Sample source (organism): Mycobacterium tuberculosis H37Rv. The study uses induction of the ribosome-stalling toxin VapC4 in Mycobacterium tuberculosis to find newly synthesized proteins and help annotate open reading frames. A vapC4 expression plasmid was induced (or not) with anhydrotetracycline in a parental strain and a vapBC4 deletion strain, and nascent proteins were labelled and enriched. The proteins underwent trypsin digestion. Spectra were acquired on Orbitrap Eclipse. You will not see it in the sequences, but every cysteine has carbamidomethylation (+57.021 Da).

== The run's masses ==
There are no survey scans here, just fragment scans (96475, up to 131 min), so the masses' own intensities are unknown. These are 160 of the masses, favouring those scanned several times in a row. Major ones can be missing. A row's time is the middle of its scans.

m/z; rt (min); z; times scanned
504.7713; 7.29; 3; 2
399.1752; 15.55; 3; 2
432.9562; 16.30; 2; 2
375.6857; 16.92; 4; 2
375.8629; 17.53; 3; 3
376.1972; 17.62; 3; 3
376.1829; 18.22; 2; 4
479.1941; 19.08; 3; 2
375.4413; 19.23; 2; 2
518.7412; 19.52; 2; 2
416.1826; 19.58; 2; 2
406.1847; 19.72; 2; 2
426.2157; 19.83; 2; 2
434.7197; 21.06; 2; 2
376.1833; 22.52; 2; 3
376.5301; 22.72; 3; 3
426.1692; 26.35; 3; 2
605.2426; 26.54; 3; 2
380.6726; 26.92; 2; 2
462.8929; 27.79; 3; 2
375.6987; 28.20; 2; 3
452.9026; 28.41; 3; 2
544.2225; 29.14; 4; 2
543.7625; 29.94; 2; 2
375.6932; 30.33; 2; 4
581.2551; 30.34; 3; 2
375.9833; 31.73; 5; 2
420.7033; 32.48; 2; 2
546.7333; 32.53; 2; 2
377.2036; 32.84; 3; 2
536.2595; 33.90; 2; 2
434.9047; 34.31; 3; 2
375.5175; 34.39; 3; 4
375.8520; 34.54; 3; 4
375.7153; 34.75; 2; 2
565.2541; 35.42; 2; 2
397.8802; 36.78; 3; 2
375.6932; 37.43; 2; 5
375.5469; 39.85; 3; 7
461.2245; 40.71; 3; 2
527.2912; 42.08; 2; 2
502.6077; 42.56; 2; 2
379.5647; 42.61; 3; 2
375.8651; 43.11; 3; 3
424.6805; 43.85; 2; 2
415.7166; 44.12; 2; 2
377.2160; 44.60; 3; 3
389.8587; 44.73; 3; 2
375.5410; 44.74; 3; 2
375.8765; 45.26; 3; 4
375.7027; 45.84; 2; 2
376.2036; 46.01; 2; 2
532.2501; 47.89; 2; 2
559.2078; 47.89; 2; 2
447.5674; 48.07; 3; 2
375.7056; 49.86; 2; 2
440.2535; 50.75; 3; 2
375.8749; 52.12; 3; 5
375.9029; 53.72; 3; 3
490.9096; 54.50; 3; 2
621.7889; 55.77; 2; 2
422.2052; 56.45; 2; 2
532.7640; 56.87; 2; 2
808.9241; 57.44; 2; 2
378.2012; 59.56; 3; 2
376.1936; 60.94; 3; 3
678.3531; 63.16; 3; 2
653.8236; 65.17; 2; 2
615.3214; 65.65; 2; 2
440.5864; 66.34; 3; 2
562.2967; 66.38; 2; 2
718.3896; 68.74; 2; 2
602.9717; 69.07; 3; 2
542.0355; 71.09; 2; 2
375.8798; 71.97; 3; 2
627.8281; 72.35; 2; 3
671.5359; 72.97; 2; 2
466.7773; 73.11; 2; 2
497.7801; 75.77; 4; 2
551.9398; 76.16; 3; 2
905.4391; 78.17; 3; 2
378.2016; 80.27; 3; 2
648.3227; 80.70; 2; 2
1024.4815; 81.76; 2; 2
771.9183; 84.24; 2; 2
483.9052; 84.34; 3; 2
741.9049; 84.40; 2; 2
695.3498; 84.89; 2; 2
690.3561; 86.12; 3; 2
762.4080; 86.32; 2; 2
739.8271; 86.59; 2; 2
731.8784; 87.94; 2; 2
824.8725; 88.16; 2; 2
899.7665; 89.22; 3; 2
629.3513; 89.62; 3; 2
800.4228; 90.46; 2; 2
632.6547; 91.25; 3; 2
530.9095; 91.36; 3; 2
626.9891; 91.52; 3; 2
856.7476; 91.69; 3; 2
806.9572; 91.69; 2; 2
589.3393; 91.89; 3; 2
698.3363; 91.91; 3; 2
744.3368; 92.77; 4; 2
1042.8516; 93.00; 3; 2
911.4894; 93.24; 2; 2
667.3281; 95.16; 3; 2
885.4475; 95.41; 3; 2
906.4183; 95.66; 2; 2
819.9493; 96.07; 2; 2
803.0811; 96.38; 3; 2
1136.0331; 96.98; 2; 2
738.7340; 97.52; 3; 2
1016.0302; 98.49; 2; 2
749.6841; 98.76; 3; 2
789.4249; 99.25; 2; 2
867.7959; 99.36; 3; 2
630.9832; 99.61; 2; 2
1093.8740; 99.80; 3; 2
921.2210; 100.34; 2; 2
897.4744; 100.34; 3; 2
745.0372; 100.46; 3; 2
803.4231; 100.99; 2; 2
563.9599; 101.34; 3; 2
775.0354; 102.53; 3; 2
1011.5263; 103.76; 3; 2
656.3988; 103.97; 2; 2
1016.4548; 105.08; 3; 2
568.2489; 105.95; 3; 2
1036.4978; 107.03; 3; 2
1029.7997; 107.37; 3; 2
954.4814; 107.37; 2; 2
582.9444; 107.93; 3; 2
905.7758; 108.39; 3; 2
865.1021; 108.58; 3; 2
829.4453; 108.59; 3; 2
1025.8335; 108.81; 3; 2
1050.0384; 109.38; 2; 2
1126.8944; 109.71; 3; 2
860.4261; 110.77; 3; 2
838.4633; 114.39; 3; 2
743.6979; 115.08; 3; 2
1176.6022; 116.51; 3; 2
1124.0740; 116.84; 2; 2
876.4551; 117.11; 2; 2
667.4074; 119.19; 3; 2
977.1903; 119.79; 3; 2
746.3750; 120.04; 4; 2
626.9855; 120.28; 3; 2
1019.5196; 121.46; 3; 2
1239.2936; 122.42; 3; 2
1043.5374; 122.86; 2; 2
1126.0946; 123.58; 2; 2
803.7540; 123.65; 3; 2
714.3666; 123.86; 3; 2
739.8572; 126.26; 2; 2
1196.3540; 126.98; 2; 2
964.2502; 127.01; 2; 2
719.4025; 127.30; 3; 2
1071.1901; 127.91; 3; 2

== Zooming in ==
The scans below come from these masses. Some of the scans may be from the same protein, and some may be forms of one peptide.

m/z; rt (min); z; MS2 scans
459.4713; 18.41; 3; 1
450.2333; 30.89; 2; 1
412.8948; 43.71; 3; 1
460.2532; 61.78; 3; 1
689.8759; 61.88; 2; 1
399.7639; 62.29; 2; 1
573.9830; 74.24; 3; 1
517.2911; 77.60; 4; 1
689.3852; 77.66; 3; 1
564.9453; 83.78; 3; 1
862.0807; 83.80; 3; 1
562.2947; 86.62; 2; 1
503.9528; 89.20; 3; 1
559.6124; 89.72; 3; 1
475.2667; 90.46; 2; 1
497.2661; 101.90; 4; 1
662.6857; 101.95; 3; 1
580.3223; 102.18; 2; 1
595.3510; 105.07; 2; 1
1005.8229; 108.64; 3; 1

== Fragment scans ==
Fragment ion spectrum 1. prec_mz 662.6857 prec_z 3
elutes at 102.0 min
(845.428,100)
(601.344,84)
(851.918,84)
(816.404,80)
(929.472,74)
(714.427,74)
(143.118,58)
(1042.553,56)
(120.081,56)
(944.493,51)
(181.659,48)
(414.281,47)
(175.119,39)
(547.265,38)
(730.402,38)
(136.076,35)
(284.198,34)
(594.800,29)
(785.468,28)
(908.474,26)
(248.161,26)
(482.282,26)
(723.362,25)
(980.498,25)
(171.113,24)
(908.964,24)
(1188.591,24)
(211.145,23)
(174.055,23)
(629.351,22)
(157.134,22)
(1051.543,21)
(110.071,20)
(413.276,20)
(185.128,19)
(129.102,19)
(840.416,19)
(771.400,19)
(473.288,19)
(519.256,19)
Best candidate: ARDLLSDSALVDTFLHGR, 90%
Interpreted peaks: 845.428 (y7) | 929.472 (b9) | 1042.553 (b10) | 120.081 (immonium F) | 944.493 (y8) | 175.119 (y1) | 730.402 (y6) | 284.198 (internal-ALV) | 482.282 (y4) | 629.351 (y5) | 110.071 (immonium H) | 840.416 (b8-H2O) | 771.400 (b7)

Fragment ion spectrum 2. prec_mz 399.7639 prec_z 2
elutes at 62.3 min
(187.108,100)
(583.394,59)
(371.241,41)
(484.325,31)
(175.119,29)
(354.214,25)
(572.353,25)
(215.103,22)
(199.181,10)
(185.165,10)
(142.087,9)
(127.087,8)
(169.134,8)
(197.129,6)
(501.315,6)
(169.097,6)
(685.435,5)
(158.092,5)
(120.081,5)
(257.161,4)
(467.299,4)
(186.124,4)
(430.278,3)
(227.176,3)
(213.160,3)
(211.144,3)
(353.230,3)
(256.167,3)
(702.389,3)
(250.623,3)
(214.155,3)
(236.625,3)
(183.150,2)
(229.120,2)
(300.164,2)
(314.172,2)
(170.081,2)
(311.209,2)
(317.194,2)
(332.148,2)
Best candidate: LLAALAAR, 99%
Interpreted peaks: 175.119 (y1) | 572.353 (y6) | 199.181 (a2) | 501.315 (y5) | 685.435 (y7) | 158.092 (y1-NH3) | 430.278 (y4) | 227.176 (b2) | 300.164 (y3-NH3) | 317.194 (y3)
Probable second peptide in the scan: DVVLPVR (2+, m/z 399.25): 215.103 (b2) | 314.172 (b3) | 371.241 (y3) | 484.325 (y4) | 583.394 (y5)

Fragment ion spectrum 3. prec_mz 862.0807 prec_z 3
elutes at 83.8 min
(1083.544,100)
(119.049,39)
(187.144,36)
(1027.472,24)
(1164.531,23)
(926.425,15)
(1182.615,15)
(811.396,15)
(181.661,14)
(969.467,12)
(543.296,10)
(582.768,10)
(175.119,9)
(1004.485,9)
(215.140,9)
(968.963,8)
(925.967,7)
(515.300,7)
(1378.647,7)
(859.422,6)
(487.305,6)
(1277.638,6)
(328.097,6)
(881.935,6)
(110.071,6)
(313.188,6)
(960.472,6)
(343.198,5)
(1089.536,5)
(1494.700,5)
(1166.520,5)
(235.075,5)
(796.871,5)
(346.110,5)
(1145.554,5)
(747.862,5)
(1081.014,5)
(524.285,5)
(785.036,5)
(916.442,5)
Best candidate: TLQSM[Oxidation]ASSGLVDTLHTDTGESVYR, 99%
Interpreted peaks: 187.144 (a2) | 1027.472 (y9) | 1164.531 (y10) | 926.425 (y8) | 811.396 (y7) | 969.467 (y18++ isotope) | 582.768 (y10++) | 175.119 (y1) | 1004.485 (y19++) | 215.140 (b2) | 968.963 (y18++) | 881.935 (y16++) | 110.071 (immonium H) | 343.198 (b3) | 235.075 (internal-SM[Oxidation]) | 524.285 (y4) | 916.442 (y17-H2O++)

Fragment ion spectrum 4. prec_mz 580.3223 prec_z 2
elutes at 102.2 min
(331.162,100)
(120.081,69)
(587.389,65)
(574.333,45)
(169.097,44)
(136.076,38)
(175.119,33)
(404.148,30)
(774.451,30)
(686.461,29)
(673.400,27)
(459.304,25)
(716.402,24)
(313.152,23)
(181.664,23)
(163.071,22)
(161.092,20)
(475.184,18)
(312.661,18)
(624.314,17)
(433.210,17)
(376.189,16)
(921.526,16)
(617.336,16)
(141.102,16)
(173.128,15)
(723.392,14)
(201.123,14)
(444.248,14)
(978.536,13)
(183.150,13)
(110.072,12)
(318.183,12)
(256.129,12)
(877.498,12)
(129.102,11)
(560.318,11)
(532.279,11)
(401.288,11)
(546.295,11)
Best candidate: LDFVAVALPASG, 90%
Interpreted peaks: 331.162 (y4) | 120.081 (immonium F) | 716.402 (b7) | 313.152 (y4-H2O) | 163.071 (y2) | 433.210 (internal-DFVA) | 376.189 (b3) | 201.123 (a2) | 444.248 (y5) | 318.183 (internal-FVA) | 256.129 (internal-PAS) | 546.295 (b5)

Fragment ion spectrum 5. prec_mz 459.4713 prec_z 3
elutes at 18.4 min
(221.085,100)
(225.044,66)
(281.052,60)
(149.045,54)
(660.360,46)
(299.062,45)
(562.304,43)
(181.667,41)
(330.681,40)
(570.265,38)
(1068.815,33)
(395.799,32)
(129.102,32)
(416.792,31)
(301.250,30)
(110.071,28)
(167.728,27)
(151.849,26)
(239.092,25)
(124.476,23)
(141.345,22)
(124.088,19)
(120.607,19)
Best candidate: not identified

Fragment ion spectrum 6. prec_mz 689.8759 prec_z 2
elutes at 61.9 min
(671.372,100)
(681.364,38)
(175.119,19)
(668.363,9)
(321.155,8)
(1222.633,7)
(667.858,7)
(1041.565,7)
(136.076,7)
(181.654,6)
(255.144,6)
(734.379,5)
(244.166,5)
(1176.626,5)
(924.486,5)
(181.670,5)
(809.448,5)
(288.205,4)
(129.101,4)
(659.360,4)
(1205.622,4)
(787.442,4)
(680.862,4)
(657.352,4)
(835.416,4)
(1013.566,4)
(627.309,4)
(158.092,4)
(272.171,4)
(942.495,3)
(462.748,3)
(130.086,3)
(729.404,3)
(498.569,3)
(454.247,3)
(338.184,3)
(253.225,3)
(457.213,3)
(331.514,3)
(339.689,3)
Best candidate: RGENIGLTTVYR, 99%
Interpreted peaks: 681.364 (precursor-NH3++) | 175.119 (y1) | 321.155 (y2-NH3) | 1222.633 (y11) | 1041.565 (b10) | 136.076 (immonium Y) | 924.486 (b9-H2O) | 809.448 (y7) | 1205.622 (y11-NH3) | 680.862 (precursor-H2O++) | 1013.566 (a10) | 158.092 (y1-NH3) | 942.495 (b9) | 462.748 (b9-H2O++) | 338.184 (y2) | 457.213 (b4)

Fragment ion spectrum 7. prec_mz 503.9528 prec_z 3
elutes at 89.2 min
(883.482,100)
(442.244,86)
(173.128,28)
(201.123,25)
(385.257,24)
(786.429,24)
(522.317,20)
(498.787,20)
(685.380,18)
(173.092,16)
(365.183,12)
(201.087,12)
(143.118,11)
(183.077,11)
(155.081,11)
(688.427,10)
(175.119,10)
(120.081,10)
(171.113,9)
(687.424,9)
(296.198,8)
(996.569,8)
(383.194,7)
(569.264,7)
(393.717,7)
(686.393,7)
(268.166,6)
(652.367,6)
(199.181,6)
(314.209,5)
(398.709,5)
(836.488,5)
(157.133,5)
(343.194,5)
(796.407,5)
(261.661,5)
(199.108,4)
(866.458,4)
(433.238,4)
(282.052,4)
Best candidate: EAISLLPTYHPLR, 99%
Interpreted peaks: 883.482 (y7) | 442.244 (y7++) | 173.128 (internal-IS-CO) | 201.123 (internal-IS) | 385.257 (y3) | 786.429 (y6) | 522.317 (y4) | 498.787 (y8++) | 685.380 (y5) | 173.092 (a2) | 201.087 (b2) | 183.077 (b2-H2O) | 175.119 (y1) | 171.113 (internal-PT-CO) | 296.198 (internal-ISL-H2O) | 996.569 (y8) | 383.194 (b4-H2O) | 393.717 (y6++) | 314.209 (internal-ISL) | 343.194 (y5++) | 261.661 (y4++) | 199.108 (internal-PT) | 866.458 (y7-NH3) | 433.238 (y7-H2O++)

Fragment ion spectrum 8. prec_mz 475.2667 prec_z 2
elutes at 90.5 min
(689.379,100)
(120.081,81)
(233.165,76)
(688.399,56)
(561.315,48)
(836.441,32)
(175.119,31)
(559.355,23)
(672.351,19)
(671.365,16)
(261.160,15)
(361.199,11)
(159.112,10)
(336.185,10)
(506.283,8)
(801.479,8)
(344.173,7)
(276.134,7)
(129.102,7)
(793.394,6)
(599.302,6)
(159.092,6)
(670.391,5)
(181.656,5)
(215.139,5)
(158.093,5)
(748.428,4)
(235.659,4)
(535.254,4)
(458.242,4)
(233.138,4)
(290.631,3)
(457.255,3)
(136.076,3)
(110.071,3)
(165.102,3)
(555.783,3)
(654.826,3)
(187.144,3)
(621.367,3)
Best candidate: LFQSLWR, 99%
Interpreted peaks: 689.379 (y5) | 120.081 (immonium F) | 233.165 (a2) | 561.315 (y4) | 836.441 (y6) | 175.119 (y1) | 672.351 (y5-NH3) | 671.365 (y5-H2O) | 261.160 (b2) | 361.199 (y2) | 336.185 (y5-H2O++) | 344.173 (y2-NH3) | 276.134 (internal-FQ) | 159.092 (immonium W) | 158.093 (y1-NH3) | 458.242 (b4-H2O) | 457.255 (y3-NH3)

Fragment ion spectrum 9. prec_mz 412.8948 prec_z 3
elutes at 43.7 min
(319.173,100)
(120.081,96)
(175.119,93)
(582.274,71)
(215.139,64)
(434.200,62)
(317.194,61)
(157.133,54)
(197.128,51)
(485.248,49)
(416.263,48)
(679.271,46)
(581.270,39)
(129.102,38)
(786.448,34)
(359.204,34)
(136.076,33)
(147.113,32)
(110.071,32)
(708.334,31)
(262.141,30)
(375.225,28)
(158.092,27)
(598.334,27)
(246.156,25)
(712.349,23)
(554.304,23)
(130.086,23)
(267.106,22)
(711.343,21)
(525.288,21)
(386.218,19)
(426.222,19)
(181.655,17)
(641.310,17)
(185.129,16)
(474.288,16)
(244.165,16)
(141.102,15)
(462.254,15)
Best candidate: LAEHGAELVAAR, 99%
Interpreted peaks: 175.119 (y1) | 317.194 (y3) | 157.133 (a2) | 416.263 (y4) | 786.448 (y8) | 110.071 (immonium H) | 708.334 (b7) | 158.092 (y1-NH3) | 246.156 (y2) | 185.129 (b2) | 462.254 (y9++)
Probable second peptide in the scan: NRVDLIVGHGR (3+, m/z 412.57): 426.222 (y4) | 485.248 (b4) | 525.288 (y5) | 598.334 (b5)

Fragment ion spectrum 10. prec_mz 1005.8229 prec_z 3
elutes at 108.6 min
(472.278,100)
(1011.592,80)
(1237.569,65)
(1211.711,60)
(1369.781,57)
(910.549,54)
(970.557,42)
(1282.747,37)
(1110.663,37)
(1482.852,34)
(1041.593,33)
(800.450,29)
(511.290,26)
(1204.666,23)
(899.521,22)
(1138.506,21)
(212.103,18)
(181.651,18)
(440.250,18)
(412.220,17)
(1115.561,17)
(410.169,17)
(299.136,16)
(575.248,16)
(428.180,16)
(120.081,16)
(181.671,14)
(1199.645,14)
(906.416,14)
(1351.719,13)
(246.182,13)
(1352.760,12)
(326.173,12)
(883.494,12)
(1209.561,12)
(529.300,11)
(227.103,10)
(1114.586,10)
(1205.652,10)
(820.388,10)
Best candidate: APYYPHDFFVPNSEFYAAVNTLPEVK, 90%
Interpreted peaks: 472.278 (y4) | 1237.569 (b10) | 970.557 (y9) | 1041.593 (y10) | 800.450 (y7) | 1204.666 (y11) | 899.521 (y8) | 1138.506 (b9) | 410.169 (internal-DFF) | 299.136 (internal-PNS) | 575.248 (internal-PNSEF) | 428.180 (internal-PNSE) | 120.081 (immonium F) | 906.416 (b15++) | 1351.719 (y12) | 246.182 (y2) | 326.173 (internal-PEV)
Probable second peptide in the scan: TAVASVLSATVTPAVVANALR (2+, m/z 1006.08): 529.300 (b6) | 910.549 (y9) | 1011.592 (y10) | 1110.663 (y11) | 1211.711 (y12) | 1282.747 (y13) | 1369.781 (y14)

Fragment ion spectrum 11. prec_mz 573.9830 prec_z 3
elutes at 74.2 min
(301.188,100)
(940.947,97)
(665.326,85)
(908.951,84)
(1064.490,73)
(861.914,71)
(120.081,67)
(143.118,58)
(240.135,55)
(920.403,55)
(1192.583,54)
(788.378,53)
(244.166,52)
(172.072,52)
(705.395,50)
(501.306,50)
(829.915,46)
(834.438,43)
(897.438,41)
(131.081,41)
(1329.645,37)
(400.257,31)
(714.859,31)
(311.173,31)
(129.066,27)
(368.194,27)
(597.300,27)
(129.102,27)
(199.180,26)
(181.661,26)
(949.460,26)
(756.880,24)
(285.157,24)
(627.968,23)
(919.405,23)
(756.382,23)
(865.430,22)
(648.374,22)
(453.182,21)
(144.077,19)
Best candidate: GVCLVGPHRDDLILR, 35%; else KEASVRGWPVLSFSR as its M+1 isotope, 10%
Another sequence also explains some of the peaks.
Interpreted peaks under the best match: 129.102 (a2)
Probable second peptide in the scan: GANGISAFM[Oxidation]VHKDDEGFTVGPK (4+, m/z 574.03): 129.066 (b2) | 244.166 (y2) | 301.188 (y3) | 400.257 (y4) | 501.306 (y5) | 648.374 (y6) | 705.395 (y7) | 834.438 (y8) | 949.460 (y9) | 1064.490 (y10) | 1192.583 (y11) | 1329.645 (y12)

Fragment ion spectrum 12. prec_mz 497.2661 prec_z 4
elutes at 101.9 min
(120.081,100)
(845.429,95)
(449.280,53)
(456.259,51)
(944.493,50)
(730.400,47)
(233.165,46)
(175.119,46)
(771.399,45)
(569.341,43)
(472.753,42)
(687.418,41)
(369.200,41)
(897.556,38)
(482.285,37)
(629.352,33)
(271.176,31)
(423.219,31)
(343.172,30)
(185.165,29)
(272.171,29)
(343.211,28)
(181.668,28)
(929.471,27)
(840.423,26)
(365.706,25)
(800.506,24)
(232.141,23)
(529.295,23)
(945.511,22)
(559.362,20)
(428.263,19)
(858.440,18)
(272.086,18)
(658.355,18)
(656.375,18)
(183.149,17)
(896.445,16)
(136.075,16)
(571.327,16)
Same neutral mass as scan 1, at another charge and at about the same time. Shared peaks include that scan's b7, b9, y1, y4, y5, y6, y7 and y8.
Best candidate: ARDLLSDSALVDTFLHGR, 99%
Interpreted peaks: 120.081 (immonium F) | 845.429 (y7) | 456.259 (b4) | 944.493 (y8) | 730.400 (y6) | 175.119 (y1) | 771.399 (b7) | 569.341 (b5) | 472.753 (y8++) | 369.200 (y3) | 482.285 (y4) | 629.352 (y5) | 423.219 (y7++) | 343.172 (b3) | 929.471 (b9) | 840.423 (b8-H2O) | 365.706 (y6++) | 232.141 (y2) | 529.295 (y9++) | 428.263 (a4) | 858.440 (b8) | 656.375 (b6)

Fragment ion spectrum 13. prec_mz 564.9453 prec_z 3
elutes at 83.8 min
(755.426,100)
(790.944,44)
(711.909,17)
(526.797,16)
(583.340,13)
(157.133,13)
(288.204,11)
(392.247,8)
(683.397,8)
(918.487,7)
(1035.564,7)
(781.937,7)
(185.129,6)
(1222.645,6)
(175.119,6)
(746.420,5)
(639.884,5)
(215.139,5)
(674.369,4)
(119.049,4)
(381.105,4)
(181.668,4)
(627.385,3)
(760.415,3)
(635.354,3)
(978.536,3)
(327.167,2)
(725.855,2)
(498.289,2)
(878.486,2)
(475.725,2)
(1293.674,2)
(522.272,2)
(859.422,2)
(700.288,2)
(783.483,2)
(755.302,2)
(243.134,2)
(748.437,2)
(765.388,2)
Best candidate: LETLNATHLFM[Oxidation]ACR, 90%
Interpreted peaks: 175.119 (y1) | 215.139 (a2) | 725.855 (y12++) | 475.725 (y7++) | 700.288 (y5) | 243.134 (b2)

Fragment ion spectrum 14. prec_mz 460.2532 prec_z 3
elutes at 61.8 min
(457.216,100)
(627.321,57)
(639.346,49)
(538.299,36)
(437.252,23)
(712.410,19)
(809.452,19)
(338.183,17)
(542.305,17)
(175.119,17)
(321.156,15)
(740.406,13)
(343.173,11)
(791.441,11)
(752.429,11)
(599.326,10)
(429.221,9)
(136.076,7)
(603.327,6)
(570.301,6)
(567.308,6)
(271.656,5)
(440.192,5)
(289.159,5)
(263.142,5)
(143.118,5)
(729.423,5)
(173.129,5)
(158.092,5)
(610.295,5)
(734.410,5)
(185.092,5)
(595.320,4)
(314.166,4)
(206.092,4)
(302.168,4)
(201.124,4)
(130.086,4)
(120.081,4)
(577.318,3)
Same neutral mass as scan 6, at another charge and at about the same time. Recurring here: that scan's b4, y1, y2 and y7.
Best candidate: RGENIGLTTVYR, 99%
Interpreted peaks: 457.216 (b4) | 627.321 (b6) | 639.346 (y5) | 538.299 (y4) | 437.252 (y3) | 712.410 (a7) | 809.452 (y7) | 338.183 (y2) | 542.305 (a5) | 175.119 (y1) | 321.156 (y2-NH3) | 740.406 (b7) | 343.173 (b3) | 791.441 (y7-H2O) | 752.429 (y6) | 599.326 (a6) | 429.221 (a4) | 136.076 (immonium Y) | 570.301 (b5) | 440.192 (b4-NH3) | 263.142 (internal-VY) | 173.129 (internal-TV-CO) | 158.092 (y1-NH3) | 610.295 (b6-NH3) | 314.166 (b6++) | 201.124 (internal-TV)

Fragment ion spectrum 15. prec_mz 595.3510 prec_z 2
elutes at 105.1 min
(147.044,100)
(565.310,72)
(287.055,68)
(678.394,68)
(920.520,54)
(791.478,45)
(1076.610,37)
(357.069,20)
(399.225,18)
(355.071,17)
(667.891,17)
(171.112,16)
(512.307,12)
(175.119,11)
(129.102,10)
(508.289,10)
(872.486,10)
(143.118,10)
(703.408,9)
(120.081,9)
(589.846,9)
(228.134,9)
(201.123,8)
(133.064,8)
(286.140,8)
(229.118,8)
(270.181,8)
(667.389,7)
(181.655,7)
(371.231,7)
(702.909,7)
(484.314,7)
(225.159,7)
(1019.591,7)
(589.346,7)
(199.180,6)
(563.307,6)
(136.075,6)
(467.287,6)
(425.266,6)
Best candidate: IGVELLGSVFR, 99%
Interpreted peaks: 565.310 (y5) | 678.394 (y6) | 920.520 (y8) | 791.478 (y7) | 1076.610 (y10) | 399.225 (b4) | 171.112 (b2) | 512.307 (b5) | 175.119 (y1) | 508.289 (y4) | 143.118 (a2) | 120.081 (immonium F) | 201.123 (internal-VE-CO) | 286.140 (internal-GVE) | 229.118 (internal-VE) | 270.181 (b3) | 371.231 (a4) | 484.314 (a5) | 1019.591 (y9)

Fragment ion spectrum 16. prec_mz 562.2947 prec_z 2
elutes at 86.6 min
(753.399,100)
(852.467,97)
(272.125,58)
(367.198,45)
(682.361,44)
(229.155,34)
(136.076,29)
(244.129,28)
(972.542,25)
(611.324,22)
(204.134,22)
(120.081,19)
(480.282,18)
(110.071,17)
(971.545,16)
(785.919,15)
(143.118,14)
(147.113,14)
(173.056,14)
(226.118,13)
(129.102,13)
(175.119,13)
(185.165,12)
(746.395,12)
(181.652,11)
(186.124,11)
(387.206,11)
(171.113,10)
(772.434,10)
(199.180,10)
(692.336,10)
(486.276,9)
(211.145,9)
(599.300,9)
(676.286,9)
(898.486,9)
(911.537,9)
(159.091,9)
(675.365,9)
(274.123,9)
Best candidate: DGVVAAMLYGK, 99%
Interpreted peaks: 753.399 (y7) | 852.467 (y8) | 272.125 (b3) | 367.198 (y3) | 682.361 (y6) | 136.076 (immonium Y) | 244.129 (a3) | 611.324 (y5) | 204.134 (y2) | 480.282 (y4) | 143.118 (internal-VA-CO) | 147.113 (y1) | 173.056 (b2) | 129.102 (y1-H2O) | 186.124 (y2-H2O) | 387.206 (internal-AAML) | 171.113 (internal-VA) | 274.123 (internal-AAM)

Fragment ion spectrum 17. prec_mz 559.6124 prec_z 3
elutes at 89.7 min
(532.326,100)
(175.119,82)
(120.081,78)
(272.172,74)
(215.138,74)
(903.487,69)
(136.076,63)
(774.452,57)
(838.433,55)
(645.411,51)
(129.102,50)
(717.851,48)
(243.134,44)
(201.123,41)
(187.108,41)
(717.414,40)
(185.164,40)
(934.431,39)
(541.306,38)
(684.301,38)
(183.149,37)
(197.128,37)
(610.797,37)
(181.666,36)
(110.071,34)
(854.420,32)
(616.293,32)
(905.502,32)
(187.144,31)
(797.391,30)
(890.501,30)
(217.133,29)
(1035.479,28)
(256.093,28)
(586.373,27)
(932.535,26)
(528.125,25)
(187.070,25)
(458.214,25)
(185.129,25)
Compared with scan 13, this peptide measures about 16.00 Da lighter. Shared peaks include scan 13's b2 and y1. Moved by the same mass, divided by the ion's charge: that scan's y5 to 684.301, y12++ to 717.851.
Best candidate: LETLNATHLFMACR, 99%
Interpreted peaks: 175.119 (y1) | 120.081 (immonium F) | 215.138 (a2) | 717.851 (y12++) | 243.134 (b2) | 934.431 (y7) | 684.301 (y5) | 610.797 (y10++) | 110.071 (immonium H) | 797.391 (y6) | 1035.479 (y8)

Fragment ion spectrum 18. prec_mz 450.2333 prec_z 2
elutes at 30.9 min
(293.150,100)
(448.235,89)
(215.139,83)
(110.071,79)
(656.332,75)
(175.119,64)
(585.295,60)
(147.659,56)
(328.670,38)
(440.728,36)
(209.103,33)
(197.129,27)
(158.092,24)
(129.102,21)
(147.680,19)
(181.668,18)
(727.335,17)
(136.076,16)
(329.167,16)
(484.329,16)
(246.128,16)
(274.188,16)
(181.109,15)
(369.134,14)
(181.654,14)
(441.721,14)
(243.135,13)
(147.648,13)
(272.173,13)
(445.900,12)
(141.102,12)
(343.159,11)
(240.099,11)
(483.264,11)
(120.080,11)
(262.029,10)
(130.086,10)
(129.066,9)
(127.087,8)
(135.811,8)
Best candidate: ELAHCLR as its M+1 isotope, 95%
Interpreted peaks: 293.150 (y4++) | 448.235 (y3) | 215.139 (a2) | 110.071 (immonium H) | 656.332 (y5) | 175.119 (y1) | 585.295 (y4) | 328.670 (y5++) | 440.728 (precursor-H2O++) | 209.103 (internal-AH) | 158.092 (y1-NH3) | 181.109 (internal-AH-CO) | 369.134 (internal-AHC) | 243.135 (b2)

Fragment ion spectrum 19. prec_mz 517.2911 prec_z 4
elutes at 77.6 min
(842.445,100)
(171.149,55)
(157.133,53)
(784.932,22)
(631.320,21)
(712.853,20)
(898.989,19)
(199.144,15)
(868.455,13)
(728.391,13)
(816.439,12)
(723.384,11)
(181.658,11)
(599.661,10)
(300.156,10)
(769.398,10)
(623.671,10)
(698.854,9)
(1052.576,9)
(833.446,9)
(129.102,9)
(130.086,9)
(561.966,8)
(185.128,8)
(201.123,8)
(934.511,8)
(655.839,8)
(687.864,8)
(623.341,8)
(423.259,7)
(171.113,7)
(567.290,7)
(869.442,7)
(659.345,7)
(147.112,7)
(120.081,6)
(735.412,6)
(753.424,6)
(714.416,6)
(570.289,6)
Best candidate: VVAIDISRPALDHQQYLK, 90%
Interpreted peaks: 842.445 (y14++) | 171.149 (a2) | 157.133 (internal-AI-CO) | 784.932 (y13++) | 898.989 (y15++) | 199.144 (b2) | 728.391 (y12++) | 816.439 (y6) | 599.661 (y15+++) | 300.156 (internal-AID) | 623.671 (y16+++ isotope) | 833.446 (y14-H2O++) | 129.102 (y1-H2O) | 130.086 (y1-NH3) | 561.966 (y14+++) | 185.128 (internal-AI) | 201.123 (internal-IS) | 934.511 (y16++) | 623.341 (y16+++) | 423.259 (y3) | 171.113 (internal-VA) | 147.112 (y1)

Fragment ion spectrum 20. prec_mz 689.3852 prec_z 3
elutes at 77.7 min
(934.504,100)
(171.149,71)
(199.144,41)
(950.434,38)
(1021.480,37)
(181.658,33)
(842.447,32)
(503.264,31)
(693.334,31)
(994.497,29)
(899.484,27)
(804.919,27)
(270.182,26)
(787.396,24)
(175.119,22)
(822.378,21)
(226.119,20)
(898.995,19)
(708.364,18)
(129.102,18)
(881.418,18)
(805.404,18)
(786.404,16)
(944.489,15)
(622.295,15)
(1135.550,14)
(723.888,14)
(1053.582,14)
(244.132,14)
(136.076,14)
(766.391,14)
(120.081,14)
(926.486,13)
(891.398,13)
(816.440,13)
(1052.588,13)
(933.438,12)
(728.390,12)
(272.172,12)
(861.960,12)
The same neutral mass as scan 19, in a different charge state and at about the same time. Shared peaks include that scan's b2, y6, y12++, y14++, y15++ and y16++.
Best candidate: VVAIDISRPALDHQQYLK, 90%
Interpreted peaks: 934.504 (y16++) | 171.149 (a2) | 199.144 (b2) | 842.447 (y14++) | 270.182 (b3) | 898.995 (y15++) | 129.102 (y1-H2O) | 136.076 (immonium Y) | 816.440 (y6) | 728.390 (y12++)

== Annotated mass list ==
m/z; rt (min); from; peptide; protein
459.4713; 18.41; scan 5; unknown; -
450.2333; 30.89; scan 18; ELAHCLR as its M+1 isotope; Rv2067c (or a close relative)
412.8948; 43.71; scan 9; LAEHGAELVAAR; recF
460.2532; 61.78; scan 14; RGENIGLTTVYR; zur
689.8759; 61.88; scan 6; RGENIGLTTVYR; zur
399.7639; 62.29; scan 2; LLAALAAR; recF
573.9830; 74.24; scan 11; GVCLVGPHRDDLILR (only a guess); recF, if the peptide is right
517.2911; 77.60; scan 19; VVAIDISRPALDHQQYLK; Rv2067c (or a close relative)
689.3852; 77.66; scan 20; VVAIDISRPALDHQQYLK; Rv2067c (or a close relative)
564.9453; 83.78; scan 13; LETLNATHLFM[Oxidation]ACR; Rv2067c
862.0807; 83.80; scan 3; TLQSM[Oxidation]ASSGLVDTLHTDTGESVYR; zur
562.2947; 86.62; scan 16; DGVVAAMLYGK; Rv2067c (or a close relative)
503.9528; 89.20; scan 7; EAISLLPTYHPLR; Rv2067c (or a close relative)
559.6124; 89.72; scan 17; LETLNATHLFMACR; Rv2067c
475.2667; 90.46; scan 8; LFQSLWR; Rv2067c (or a close relative)
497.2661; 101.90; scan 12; ARDLLSDSALVDTFLHGR; Rv2067c (or a close relative)
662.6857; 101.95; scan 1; ARDLLSDSALVDTFLHGR; Rv2067c (or a close relative)
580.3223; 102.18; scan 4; LDFVAVALPASG; Rv2067c (or a close relative)
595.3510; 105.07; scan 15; IGVELLGSVFR; Rv2067c (or a close relative)
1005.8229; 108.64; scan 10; APYYPHDFFVPNSEFYAAVNTLPEVK; Rv2067c (or a close relative)

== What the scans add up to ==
- Scans 1, 4, 7, 8, 10, 12, 13, 15, 16, 17, 18, 19 and 20: 10 peptides of Uncharacterized protein Rv2067c (Rv2067c, P9WLL9). These scans cover residues 81-98, 144-150, 152-162, 166-176, 192-204, 210-227, 254-279, 287-300 and 389-407 of its 407 residues. 9 of the peptides could also come from a close relative.
- Scans 2 and 9: 2 peptides of DNA replication and repair protein RecF (recF, P9WHI9). These scans cover residues 190-201 and 254-261 of its 385 residues. Scan 11 may belong here too.
- Scans 3, 6 and 14: 2 peptides of Zinc uptake regulation protein (zur, P9WN85). These scans cover residues 38-73 of its 130 residues.